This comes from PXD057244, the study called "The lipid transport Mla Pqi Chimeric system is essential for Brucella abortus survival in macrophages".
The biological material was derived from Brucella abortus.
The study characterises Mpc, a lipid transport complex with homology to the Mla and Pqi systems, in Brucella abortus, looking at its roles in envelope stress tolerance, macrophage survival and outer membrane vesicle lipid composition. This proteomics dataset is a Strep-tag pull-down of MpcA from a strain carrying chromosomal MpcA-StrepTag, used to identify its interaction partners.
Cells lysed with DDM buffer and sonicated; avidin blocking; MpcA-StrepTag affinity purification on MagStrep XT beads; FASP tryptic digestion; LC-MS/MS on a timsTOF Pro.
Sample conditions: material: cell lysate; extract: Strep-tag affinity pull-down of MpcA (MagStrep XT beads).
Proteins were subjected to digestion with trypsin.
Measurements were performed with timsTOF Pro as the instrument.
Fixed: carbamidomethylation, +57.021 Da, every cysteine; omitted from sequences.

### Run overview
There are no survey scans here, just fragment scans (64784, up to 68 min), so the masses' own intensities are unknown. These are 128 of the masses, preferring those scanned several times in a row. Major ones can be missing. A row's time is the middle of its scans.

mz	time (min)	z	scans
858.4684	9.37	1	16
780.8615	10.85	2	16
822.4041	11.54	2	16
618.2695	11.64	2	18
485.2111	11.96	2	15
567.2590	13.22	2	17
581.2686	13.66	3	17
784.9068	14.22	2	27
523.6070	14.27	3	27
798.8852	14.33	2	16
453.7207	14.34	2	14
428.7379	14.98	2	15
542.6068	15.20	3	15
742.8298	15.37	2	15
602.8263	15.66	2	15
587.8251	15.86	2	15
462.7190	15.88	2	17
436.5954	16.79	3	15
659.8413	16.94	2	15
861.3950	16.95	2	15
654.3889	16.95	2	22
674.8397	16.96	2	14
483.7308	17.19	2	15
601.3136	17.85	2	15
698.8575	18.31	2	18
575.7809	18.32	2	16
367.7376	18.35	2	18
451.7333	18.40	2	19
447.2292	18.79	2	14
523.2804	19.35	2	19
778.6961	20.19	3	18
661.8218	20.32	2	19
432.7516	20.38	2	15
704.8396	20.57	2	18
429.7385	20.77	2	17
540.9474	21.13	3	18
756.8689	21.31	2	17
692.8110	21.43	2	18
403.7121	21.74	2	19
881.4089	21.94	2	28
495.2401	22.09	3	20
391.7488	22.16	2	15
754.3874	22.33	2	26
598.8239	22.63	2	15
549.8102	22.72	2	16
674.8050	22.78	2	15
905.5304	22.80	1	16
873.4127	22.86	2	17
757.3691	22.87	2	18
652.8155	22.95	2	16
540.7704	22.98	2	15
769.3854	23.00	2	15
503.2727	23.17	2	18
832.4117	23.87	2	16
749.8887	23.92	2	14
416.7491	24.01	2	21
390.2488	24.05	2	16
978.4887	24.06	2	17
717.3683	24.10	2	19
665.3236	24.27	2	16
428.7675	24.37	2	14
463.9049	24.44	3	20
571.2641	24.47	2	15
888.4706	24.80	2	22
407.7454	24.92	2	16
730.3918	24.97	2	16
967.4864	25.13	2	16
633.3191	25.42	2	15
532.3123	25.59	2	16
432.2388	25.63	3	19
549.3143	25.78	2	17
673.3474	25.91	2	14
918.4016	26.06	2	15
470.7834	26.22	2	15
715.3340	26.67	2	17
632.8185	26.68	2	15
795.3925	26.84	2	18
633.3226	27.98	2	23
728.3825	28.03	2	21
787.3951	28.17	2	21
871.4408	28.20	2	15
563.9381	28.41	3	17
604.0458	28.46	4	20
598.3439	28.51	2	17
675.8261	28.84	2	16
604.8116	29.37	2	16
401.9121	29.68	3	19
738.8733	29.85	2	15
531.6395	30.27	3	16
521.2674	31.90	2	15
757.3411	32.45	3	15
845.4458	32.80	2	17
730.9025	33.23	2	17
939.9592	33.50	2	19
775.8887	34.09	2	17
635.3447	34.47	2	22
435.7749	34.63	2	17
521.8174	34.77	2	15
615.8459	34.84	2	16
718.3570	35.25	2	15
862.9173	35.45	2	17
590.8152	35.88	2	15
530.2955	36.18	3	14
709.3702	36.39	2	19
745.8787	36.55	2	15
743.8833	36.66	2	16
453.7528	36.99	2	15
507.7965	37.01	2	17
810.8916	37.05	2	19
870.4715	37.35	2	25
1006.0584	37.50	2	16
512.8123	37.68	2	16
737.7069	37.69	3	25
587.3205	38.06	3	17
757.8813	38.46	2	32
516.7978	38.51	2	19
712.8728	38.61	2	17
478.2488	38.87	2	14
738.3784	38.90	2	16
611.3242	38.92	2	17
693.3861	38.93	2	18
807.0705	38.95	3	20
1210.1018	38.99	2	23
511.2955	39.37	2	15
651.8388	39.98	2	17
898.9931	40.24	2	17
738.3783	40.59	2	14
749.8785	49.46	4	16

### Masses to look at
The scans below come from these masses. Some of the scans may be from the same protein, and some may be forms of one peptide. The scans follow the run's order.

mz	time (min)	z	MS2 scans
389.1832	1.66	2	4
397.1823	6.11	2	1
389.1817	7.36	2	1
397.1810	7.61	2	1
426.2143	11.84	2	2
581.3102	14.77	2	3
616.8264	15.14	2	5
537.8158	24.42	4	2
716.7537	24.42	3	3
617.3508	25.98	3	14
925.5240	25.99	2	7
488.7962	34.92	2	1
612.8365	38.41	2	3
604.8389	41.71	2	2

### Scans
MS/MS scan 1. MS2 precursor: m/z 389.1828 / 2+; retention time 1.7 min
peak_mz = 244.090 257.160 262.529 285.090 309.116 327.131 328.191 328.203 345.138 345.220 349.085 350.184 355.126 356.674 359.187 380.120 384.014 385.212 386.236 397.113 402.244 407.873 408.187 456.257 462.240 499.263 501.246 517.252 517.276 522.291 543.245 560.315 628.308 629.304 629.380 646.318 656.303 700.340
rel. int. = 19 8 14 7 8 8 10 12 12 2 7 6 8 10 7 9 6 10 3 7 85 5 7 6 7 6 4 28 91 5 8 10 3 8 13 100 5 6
Peak identities:
* 345.220 = y3
* 402.244 = y4
* 517.276 = y5
* 646.318 = y6
* 257.160 = y2-17
* 328.203 = y3-17
* 385.212 = y4-17
* 499.263 = y5-18
* 628.308 = y6-18
* 244.090 = int. DGA
Putative peptide: MEDGAVR [99%]

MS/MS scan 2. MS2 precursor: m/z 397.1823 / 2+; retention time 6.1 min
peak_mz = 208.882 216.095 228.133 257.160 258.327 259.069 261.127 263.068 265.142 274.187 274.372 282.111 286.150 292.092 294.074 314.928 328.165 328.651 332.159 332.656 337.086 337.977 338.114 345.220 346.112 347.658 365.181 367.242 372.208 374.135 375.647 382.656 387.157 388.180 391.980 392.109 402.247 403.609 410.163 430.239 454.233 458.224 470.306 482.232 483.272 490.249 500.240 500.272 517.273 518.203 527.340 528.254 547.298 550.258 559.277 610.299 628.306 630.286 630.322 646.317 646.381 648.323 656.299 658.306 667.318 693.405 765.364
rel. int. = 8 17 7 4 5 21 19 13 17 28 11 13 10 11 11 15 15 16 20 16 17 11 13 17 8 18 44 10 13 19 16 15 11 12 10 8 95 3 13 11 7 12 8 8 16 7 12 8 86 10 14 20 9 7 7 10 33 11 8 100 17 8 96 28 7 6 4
Relative to scan 1, the neutral mass is about 16.00 Da heavier. The peaks in common include scan 1's y3, y4, y5 and y6.
Peak identities:
* 274.187 = y2
* 345.220 = y3
* 402.247 = y4
* 517.273 = y5
* 646.317 = y6
* 392.109 = b3
* 257.160 = y2-17
* 500.240 = y5-17
* 628.306 = y6-18
* 365.181 = p-64^2
* 388.180 = p-18^2
* 228.133 = int. GAV
Putative peptide: M(ox)EDGAVR [90%]

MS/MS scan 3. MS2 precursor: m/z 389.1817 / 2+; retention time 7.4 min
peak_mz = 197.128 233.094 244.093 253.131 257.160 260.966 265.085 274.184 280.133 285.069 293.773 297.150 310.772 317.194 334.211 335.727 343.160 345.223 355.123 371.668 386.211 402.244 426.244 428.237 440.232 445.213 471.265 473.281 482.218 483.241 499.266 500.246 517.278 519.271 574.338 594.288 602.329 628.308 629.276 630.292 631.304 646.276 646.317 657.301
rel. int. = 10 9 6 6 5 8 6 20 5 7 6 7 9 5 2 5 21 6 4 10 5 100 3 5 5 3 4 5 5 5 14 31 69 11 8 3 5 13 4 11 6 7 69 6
Same precursor as scan 1, but 6 min later. Shared peaks include scan 1's y3, y4, y5 and y6.
Peak identities:
* 274.184 = y2
* 345.223 = y3
* 402.244 = y4
* 517.278 = y5
* 646.317 = y6
* 257.160 = y2-17
* 499.266 = y5-18
* 500.246 = y5-17
* 628.308 = y6-18
* 629.276 = y6-17
* 233.094 = a2
* 244.093 = int. DGA
* 343.160 = int. DGAV
Putative peptide: MEDGAVR [99%]

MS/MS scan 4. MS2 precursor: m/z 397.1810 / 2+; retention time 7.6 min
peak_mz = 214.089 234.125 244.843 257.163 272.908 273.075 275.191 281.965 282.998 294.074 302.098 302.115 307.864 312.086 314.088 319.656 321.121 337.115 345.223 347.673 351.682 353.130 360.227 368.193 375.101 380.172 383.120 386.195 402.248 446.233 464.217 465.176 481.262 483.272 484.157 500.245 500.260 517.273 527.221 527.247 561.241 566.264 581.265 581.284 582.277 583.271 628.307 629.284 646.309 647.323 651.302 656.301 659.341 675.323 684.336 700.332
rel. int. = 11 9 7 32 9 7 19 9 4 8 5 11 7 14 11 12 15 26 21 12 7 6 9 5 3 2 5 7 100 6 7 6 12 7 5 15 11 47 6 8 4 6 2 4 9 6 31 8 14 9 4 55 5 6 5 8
Same precursor as scan 2, but 2 min later. Recurring here: that scan's y3, y4, y5 and y6.
Peak identities:
* 345.223 = y3
* 402.248 = y4
* 517.273 = y5
* 646.309 = y6
* 257.163 = y2-17
* 500.245 = y5-17
* 628.307 = y6-18
* 629.284 = y6-17
* 302.098 = int. EDG
Putative peptide: M(ox)EDGAVR [99%]

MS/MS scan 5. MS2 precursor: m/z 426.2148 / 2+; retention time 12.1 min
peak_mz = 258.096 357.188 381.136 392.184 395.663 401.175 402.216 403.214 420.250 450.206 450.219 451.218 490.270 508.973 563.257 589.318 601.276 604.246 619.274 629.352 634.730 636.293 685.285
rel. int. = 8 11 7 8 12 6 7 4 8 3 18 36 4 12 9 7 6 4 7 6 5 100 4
Peak identities:
* 450.219 = y4
* 636.293 = y5
* 402.216 = b3
* 619.274 = y5-17
Putative peptide: SKWGMSR [90%]

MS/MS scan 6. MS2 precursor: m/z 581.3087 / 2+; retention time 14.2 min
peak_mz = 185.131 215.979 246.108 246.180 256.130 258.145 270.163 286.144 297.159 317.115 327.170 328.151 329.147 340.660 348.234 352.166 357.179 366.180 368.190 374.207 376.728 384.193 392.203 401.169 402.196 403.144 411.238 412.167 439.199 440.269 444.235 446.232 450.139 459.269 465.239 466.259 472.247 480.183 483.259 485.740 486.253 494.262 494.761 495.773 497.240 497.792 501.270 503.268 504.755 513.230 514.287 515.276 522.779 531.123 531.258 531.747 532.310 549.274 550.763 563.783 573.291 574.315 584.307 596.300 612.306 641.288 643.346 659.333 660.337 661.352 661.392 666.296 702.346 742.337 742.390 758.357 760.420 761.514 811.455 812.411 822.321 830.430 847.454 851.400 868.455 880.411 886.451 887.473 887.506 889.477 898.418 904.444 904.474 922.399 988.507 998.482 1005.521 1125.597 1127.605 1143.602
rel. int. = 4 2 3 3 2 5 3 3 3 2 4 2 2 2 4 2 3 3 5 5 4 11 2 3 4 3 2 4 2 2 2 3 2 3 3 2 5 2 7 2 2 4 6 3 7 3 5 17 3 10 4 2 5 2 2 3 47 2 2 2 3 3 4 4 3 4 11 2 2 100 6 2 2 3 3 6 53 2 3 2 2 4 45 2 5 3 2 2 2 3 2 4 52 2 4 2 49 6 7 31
Peak identities:
* 246.180 = y2
* 532.310 = y5
* 661.352 = y6
* 760.420 = y7
* 847.454 = y8
* 904.474 = y9
* 1005.521 = y10
* 503.268 = y10^2
* 258.145 = b3
* 402.196 = b5
* 501.270 = b6
* 515.276 = y5-17
* 643.346 = y6-18
* 830.430 = y8-17
* 988.507 = y10-17
* 494.262 = y10-18^2
* 297.159 = b4-18
* 384.193 = b5-18
* 483.259 = b6-18
* 612.306 = b7-18
* 898.418 = b10-18
* 998.482 = b11-17
* 374.207 = a5
* 246.108 = int. TGS
Putative peptide: GVTGSVEGQTVK [99%]

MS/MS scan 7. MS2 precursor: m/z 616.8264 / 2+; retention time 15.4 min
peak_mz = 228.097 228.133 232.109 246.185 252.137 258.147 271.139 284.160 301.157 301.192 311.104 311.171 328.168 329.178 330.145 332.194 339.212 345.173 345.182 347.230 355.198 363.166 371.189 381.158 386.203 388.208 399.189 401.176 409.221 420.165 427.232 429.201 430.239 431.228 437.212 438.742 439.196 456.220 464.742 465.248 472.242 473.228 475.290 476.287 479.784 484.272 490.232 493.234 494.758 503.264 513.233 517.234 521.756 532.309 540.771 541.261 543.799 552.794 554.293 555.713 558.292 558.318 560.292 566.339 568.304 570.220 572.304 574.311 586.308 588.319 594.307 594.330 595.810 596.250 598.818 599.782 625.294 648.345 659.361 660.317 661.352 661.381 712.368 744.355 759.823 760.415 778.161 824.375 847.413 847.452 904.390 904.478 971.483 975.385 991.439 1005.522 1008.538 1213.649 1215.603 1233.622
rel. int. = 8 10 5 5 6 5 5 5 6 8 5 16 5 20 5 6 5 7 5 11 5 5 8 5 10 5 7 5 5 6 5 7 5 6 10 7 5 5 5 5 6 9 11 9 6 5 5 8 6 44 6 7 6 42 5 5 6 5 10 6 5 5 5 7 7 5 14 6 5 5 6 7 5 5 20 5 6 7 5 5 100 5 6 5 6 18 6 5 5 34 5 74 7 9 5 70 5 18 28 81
Against scan 6, the neutral mass is about 71.04 Da heavier. Recurring here: that scan's y2, y5, y6, y7, y8, y9, y10 and y10^2. Shifted by that mass: that scan's b3 to 329.178 (b4 here), b5 to 473.228 (b6 here), b6 to 572.304 (b7 here).
Peak identities:
* 246.185 = y2
* 347.230 = y3
* 475.290 = y4
* 532.309 = y5
* 661.352 = y6
* 760.415 = y7
* 847.452 = y8
* 904.478 = y9
* 1005.522 = y10
* 503.264 = y10^2
* 552.794 = y11^2
* 228.133 = b3
* 329.178 = b4
* 386.203 = b5
* 473.228 = b6
* 572.304 = b7
* 494.758 = y10-17^2
* 543.799 = y11-18^2
* 311.171 = b4-18
* 554.293 = b7-18
* 258.147 = int. GVT
Putative peptide: AGVTGSVEGQTVK [99%]

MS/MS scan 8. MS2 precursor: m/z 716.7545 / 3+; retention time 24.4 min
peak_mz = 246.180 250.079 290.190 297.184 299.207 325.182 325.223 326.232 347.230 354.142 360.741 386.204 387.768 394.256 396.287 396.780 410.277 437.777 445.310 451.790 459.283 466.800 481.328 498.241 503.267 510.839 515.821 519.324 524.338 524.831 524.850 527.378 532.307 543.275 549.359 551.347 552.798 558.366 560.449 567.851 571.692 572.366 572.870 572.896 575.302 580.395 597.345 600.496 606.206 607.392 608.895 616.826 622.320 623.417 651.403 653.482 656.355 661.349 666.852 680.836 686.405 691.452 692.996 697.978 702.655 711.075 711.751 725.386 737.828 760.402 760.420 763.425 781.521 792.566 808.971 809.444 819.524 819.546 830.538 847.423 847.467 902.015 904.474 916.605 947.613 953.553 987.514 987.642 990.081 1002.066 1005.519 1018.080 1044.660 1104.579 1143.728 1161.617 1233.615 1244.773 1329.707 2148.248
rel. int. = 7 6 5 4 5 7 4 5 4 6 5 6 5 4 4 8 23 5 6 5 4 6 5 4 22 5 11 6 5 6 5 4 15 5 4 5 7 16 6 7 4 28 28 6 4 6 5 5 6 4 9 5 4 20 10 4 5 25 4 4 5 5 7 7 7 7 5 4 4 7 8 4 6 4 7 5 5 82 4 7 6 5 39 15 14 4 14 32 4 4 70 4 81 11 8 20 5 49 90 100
Compared with scan 7, the neutral mass is about 915.60 Da heavier. The peaks in common include that scan's y5, y6, y7, y8, y9, y10, y10^2 and y11^2. Shifted by that mass: scan 7's b3 to 1143.728 (b12 here), b4 to 1244.773 (b13 here).
Peak identities:
* 246.180 = y2
* 347.230 = y3
* 532.307 = y5
* 661.349 = y6
* 760.420 = y7
* 847.467 = y8
* 904.474 = y9
* 1005.519 = y10
* 503.267 = y10^2
* 1104.579 = y11
* 552.798 = y11^2
* 1161.617 = y12
* 616.826 = y13^2
* 1329.707 = y14
* 763.425 = y16^2
* 1018.080 = y21^2
* 299.207 = b3
* 623.417 = b6
* 360.741 = b7^2
* 819.546 = b8
* 410.277 = b8^2
* 916.605 = b9
* 987.642 = b10
* 1044.660 = b11
* 1143.728 = b12
* 572.366 = b12^2
* 1244.773 = b13
* 651.403 = b14^2
* 808.971 = b17^2
* 987.514 = y10-18
* 656.355 = y14-18^2
* 686.405 = b15-17^2
* 711.075 = p-17^3
* 2148.248 = p
* 325.223 = int. KPV
* 386.204 = int. GQTV
* 572.870 = b12^2 isotope
Putative peptide: IGKKPVPVPAGVTGSVEGQTVK [99%]

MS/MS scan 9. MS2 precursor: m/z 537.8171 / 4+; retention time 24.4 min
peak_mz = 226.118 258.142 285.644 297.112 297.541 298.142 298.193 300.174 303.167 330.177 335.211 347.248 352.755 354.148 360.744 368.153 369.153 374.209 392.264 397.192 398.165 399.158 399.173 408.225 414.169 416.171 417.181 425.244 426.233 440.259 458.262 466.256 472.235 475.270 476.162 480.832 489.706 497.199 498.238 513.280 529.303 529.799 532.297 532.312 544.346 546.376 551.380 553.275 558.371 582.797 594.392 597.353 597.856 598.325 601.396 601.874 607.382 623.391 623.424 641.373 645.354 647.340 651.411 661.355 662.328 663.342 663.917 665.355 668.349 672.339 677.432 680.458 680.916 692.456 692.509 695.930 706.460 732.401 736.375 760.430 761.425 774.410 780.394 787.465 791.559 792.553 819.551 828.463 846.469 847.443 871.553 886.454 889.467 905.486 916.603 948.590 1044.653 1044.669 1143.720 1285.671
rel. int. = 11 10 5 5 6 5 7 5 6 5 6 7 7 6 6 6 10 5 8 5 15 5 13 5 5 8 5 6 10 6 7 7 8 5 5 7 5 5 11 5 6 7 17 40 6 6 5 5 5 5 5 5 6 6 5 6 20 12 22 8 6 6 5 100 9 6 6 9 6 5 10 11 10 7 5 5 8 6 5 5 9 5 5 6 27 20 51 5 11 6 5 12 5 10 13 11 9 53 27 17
Same neutral mass as scan 8, in a different charge state and at about the same time. Recurring here: that scan's b8, b9, b11, b12, b14^2, y5, y6 and y7.
Peak identities:
* 532.312 = y5
* 661.355 = y6
* 760.430 = y7
* 847.443 = y8
* 665.355 = y14^2
* 623.424 = b6
* 360.744 = b7^2
* 819.551 = b8
* 916.603 = b9
* 1044.653 = b11
* 1143.720 = b12
* 651.411 = b14^2
* 458.262 = y4-17
* 258.142 = y5-17^2
* 886.454 = y9-18
* 828.463 = b18-18^2
* 791.559 = a8
* 226.118 = int. PAG
Putative peptide: IGKKPVPVPAGVTGSVEGQTVK [90%]

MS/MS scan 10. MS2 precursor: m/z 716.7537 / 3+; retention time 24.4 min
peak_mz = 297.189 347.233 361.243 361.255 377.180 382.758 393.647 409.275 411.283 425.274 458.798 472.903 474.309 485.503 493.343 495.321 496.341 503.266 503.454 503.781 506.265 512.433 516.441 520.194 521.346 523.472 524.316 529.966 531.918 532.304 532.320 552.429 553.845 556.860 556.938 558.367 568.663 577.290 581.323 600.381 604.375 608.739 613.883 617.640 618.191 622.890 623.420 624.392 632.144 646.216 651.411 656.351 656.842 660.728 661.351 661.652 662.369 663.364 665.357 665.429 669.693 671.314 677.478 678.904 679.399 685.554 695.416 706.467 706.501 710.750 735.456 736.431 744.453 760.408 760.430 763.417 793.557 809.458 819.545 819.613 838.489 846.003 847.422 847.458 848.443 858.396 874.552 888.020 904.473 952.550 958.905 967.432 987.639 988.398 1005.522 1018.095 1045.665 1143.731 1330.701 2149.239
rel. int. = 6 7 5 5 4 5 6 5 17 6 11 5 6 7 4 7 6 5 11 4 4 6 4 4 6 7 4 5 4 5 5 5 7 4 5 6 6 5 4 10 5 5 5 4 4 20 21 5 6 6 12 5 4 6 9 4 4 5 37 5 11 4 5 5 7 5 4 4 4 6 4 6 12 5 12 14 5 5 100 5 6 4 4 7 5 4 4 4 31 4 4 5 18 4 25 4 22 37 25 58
The same neutral mass as scan 9, in a different charge state and at about the same time. Shared peaks include that scan's b8, b12, b14^2, y5, y6, y7, y8 and y14^2.
Peak identities:
* 347.233 = y3
* 532.304 = y5
* 661.351 = y6
* 760.430 = y7
* 847.458 = y8
* 904.473 = y9
* 1005.522 = y10
* 503.266 = y10^2
* 665.357 = y14^2
* 763.417 = y16^2
* 1018.095 = y21^2
* 623.420 = b6
* 819.545 = b8
* 458.798 = b9^2
* 987.639 = b10
* 1143.731 = b12
* 622.890 = b13^2
* 651.411 = b14^2
* 744.453 = b16^2
* 656.351 = y14-18^2
* 656.842 = y14-17^2
* 613.883 = b13-18^2
* 735.456 = b16-18^2
* 710.750 = p-18^3
Putative peptide: IGKKPVPVPAGVTGSVEGQTVK [99%]

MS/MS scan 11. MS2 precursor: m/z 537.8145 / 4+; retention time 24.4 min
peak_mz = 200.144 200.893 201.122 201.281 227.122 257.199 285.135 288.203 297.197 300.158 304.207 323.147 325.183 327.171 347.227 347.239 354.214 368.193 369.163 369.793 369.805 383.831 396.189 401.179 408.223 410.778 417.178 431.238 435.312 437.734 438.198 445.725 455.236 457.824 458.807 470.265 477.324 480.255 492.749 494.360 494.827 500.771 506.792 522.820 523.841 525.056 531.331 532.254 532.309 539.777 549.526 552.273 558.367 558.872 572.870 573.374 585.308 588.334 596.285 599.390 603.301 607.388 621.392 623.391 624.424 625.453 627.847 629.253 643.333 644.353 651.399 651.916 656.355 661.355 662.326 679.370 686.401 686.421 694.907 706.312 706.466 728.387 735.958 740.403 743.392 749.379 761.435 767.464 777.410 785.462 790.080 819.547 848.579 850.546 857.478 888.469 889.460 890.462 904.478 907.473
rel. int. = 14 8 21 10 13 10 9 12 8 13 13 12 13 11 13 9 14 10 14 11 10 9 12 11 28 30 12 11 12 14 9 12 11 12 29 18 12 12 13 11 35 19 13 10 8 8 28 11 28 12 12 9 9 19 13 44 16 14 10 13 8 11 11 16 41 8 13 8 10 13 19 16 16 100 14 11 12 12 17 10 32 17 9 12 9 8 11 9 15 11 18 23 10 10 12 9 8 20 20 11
Same neutral mass as scan 10, at another charge and at about the same time. The peaks in common include that scan's b8, b9^2, b14^2, y3, y5, y6 and y9.
Peak identities:
* 347.227 = y3
* 532.309 = y5
* 661.355 = y6
* 904.478 = y9
* 819.547 = b8
* 458.807 = b9^2
* 651.399 = b14^2
* 694.907 = b15^2
* 643.333 = y6-18
* 743.392 = y7-17
* 656.355 = y14-18^2
* 686.401 = b15-17^2
Putative peptide: IGKKPVPVPAGVTGSVEGQTVK [90%]

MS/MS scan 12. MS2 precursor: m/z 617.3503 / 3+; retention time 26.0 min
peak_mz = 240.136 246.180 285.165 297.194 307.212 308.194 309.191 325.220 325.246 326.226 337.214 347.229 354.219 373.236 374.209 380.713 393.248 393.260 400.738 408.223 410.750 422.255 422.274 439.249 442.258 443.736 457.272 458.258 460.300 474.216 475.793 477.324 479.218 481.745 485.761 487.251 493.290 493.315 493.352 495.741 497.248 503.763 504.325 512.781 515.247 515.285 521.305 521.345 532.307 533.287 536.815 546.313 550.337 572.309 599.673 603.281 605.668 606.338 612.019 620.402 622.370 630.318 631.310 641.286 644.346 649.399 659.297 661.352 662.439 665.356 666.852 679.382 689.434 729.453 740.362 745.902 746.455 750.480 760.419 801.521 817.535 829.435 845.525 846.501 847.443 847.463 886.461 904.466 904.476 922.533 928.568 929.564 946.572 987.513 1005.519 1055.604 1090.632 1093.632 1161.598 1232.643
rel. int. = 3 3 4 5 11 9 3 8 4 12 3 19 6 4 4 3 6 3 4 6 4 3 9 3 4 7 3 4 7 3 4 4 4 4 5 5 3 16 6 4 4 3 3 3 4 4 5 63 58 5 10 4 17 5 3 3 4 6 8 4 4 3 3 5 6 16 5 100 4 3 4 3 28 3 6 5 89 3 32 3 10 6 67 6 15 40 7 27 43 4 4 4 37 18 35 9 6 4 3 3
Relative to scan 11, the neutral mass is about 298.20 Da lighter. The peaks in common include scan 11's y3, y5, y6 and y9. Moved by the same mass: that scan's b8 to 521.345 (b5 here).
Peak identities:
* 246.180 = y2
* 347.229 = y3
* 532.307 = y5
* 661.352 = y6
* 760.419 = y7
* 380.713 = y7^2
* 847.443 = y8
* 904.476 = y9
* 1005.519 = y10
* 1161.598 = y12
* 1232.643 = y13
* 665.356 = y14^2
* 325.220 = b3
* 422.274 = b4
* 521.345 = b5
* 689.434 = b7
* 746.455 = b8
* 845.525 = b9
* 946.572 = b10
* 1090.632 = b12
* 457.272 = y4-18
* 458.258 = y4-17
* 515.285 = y5-17
* 829.435 = y8-18
* 886.461 = y9-18
* 443.736 = y9-18^2
* 987.513 = y10-18
* 572.309 = y12-18^2
* 307.212 = b3-18
* 308.194 = b3-17
* 504.325 = b5-17
* 928.568 = b10-18
* 493.290 = b11-18^2
* 536.815 = b12-18^2
* 679.382 = b15-18^2
* 493.352 = a5
* 393.248 = int. PVPV
* 521.305 = int. PVPAGV
* 929.564 = b10-18 isotope
Putative peptide: KPVPVPAGVTGSVEGQTVK [99%]

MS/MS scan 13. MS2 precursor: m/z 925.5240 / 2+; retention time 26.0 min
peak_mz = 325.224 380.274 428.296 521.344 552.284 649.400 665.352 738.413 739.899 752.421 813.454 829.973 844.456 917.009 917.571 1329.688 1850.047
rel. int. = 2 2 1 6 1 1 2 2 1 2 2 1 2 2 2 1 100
Same neutral mass as scan 12, in a different charge state and at about the same time. Shared peaks include scan 12's b3, b5 and y14^2.
Peak identities:
* 1329.688 = y14
* 665.352 = y14^2
* 325.224 = b3
* 521.344 = b5
* 752.421 = b16^2
* 917.009 = p-17^2
Putative peptide: KPVPVPAGVTGSVEGQTVK [60%]

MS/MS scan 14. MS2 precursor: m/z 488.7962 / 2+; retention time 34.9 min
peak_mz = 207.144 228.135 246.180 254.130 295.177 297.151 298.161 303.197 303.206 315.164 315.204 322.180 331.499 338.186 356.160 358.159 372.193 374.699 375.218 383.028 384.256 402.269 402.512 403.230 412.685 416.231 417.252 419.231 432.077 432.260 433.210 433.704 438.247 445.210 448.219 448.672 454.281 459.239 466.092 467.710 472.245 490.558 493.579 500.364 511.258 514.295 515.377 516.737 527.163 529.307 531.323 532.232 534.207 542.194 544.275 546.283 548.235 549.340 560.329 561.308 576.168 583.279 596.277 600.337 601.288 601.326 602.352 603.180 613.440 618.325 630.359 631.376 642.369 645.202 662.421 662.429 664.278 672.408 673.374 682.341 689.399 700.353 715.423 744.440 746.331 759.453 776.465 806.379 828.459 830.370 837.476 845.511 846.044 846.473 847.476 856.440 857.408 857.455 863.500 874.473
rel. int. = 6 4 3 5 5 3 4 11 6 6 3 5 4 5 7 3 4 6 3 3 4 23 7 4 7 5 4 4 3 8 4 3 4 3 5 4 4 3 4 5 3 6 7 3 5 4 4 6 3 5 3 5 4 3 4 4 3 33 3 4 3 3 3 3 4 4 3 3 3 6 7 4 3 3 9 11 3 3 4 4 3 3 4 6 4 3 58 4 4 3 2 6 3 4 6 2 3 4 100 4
Peak identities:
* 246.180 = y2
* 303.206 = y3
* 402.269 = y4
* 549.340 = y5
* 662.421 = y6
* 776.465 = y7
* 863.500 = y8
* 432.260 = y8^2
* 315.164 = b3
* 759.453 = y7-17
* 846.473 = y8-17
* 297.151 = b3-18
* 228.135 = int. NI
* 403.230 = int. FVGV
Putative peptide: ISNIFVGVK [99%]

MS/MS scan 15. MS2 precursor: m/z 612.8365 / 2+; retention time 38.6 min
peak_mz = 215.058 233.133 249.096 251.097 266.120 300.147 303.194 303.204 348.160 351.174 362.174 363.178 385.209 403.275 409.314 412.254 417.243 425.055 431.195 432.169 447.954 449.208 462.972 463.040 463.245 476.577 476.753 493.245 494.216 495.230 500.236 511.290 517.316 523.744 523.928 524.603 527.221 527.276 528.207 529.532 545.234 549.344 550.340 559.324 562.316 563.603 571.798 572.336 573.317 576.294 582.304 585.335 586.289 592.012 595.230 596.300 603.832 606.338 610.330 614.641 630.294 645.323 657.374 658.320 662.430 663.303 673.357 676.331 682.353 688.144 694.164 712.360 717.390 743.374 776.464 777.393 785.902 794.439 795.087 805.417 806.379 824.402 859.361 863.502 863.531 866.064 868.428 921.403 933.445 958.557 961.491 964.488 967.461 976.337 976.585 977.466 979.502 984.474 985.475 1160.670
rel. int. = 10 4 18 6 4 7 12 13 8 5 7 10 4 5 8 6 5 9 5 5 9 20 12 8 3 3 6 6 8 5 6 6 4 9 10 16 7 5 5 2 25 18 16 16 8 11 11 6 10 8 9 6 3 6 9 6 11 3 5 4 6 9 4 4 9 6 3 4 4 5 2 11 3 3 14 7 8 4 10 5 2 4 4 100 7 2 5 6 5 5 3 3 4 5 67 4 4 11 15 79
Compared with scan 14, this peptide measures about 248.08 Da heavier. Shared peaks include scan 14's y3, y5, y6, y7 and y8.
Peak identities:
* 303.204 = y3
* 549.344 = y5
* 662.430 = y6
* 776.464 = y7
* 863.502 = y8
* 976.585 = y9
* 562.316 = y10^2
* 362.174 = b3
* 449.208 = b4
* 676.331 = b6
* 979.502 = b9
* 958.557 = y9-18
* 385.209 = b4-64
* 431.195 = b4-18
* 545.234 = b5-18
* 658.320 = b6-18
* 806.379 = b7-17
* 961.491 = b9-18
* 603.832 = p-18^2
* 348.160 = int. M(ox)IS
Putative peptide: TM(ox)ISNIFVGVK [99%]

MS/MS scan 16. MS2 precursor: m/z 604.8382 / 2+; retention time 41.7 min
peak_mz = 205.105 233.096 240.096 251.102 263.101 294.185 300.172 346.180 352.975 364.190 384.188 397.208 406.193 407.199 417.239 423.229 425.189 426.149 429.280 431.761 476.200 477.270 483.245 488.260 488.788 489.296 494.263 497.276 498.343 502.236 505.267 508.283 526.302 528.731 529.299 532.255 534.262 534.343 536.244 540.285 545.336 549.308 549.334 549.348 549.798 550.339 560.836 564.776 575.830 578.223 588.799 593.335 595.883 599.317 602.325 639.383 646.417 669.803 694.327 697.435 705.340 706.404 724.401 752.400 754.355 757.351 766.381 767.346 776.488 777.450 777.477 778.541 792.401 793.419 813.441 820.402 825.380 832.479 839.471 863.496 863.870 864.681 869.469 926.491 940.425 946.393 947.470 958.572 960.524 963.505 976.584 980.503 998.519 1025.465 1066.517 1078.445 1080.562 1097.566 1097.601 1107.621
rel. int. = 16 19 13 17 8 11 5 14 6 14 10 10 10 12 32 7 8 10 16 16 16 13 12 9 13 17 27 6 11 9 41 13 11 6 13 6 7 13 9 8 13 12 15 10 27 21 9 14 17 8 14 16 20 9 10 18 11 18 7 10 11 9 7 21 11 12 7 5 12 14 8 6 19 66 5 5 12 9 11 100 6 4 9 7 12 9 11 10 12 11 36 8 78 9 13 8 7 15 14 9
Compared with scan 15, this peptide measures about 16.00 Da lighter. The peaks in common include scan 15's y5, y8 and y9. Shifted by that mass: that scan's b3 to 346.180, b9 to 963.505.
Peak identities:
* 549.334 = y5
* 863.496 = y8
* 976.584 = y9
* 488.788 = y9^2
* 1107.621 = y10
* 233.096 = b2
* 346.180 = b3
* 963.505 = b9
* 958.572 = y9-18
Putative peptide: TMISNIFVGVK [99%]

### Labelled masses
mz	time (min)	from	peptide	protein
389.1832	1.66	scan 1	MEDGAVR	rplF
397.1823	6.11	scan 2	M(ox)EDGAVR	rplF
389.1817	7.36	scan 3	MEDGAVR	rplF
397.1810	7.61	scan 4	M(ox)EDGAVR	rplF
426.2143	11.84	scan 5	SKWGMSR	rplF
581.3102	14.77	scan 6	GVTGSVEGQTVK	rplF
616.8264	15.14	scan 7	AGVTGSVEGQTVK	rplF
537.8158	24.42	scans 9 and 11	IGKKPVPVPAGVTGSVEGQTVK	rplF
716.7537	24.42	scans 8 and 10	IGKKPVPVPAGVTGSVEGQTVK	rplF
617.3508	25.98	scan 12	KPVPVPAGVTGSVEGQTVK	rplF
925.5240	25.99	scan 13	KPVPVPAGVTGSVEGQTVK (uncertain)	rplF, if the peptide is right
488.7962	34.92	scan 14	ISNIFVGVK	rplF
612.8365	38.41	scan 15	TM(ox)ISNIFVGVK	rplF
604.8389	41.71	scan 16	TMISNIFVGVK	rplF

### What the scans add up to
- Scans 1, 2, 3, 4, 5, 6, 7, 8, 9, 10, 11, 12, 14, 15 and 16: 8 peptides of Large ribosomal subunit protein uL6 (rplF, Q57CS3). These scans cover residues 4-25, 45-51 and 63-80 of its 177 residues. Scan 13 may belong here too.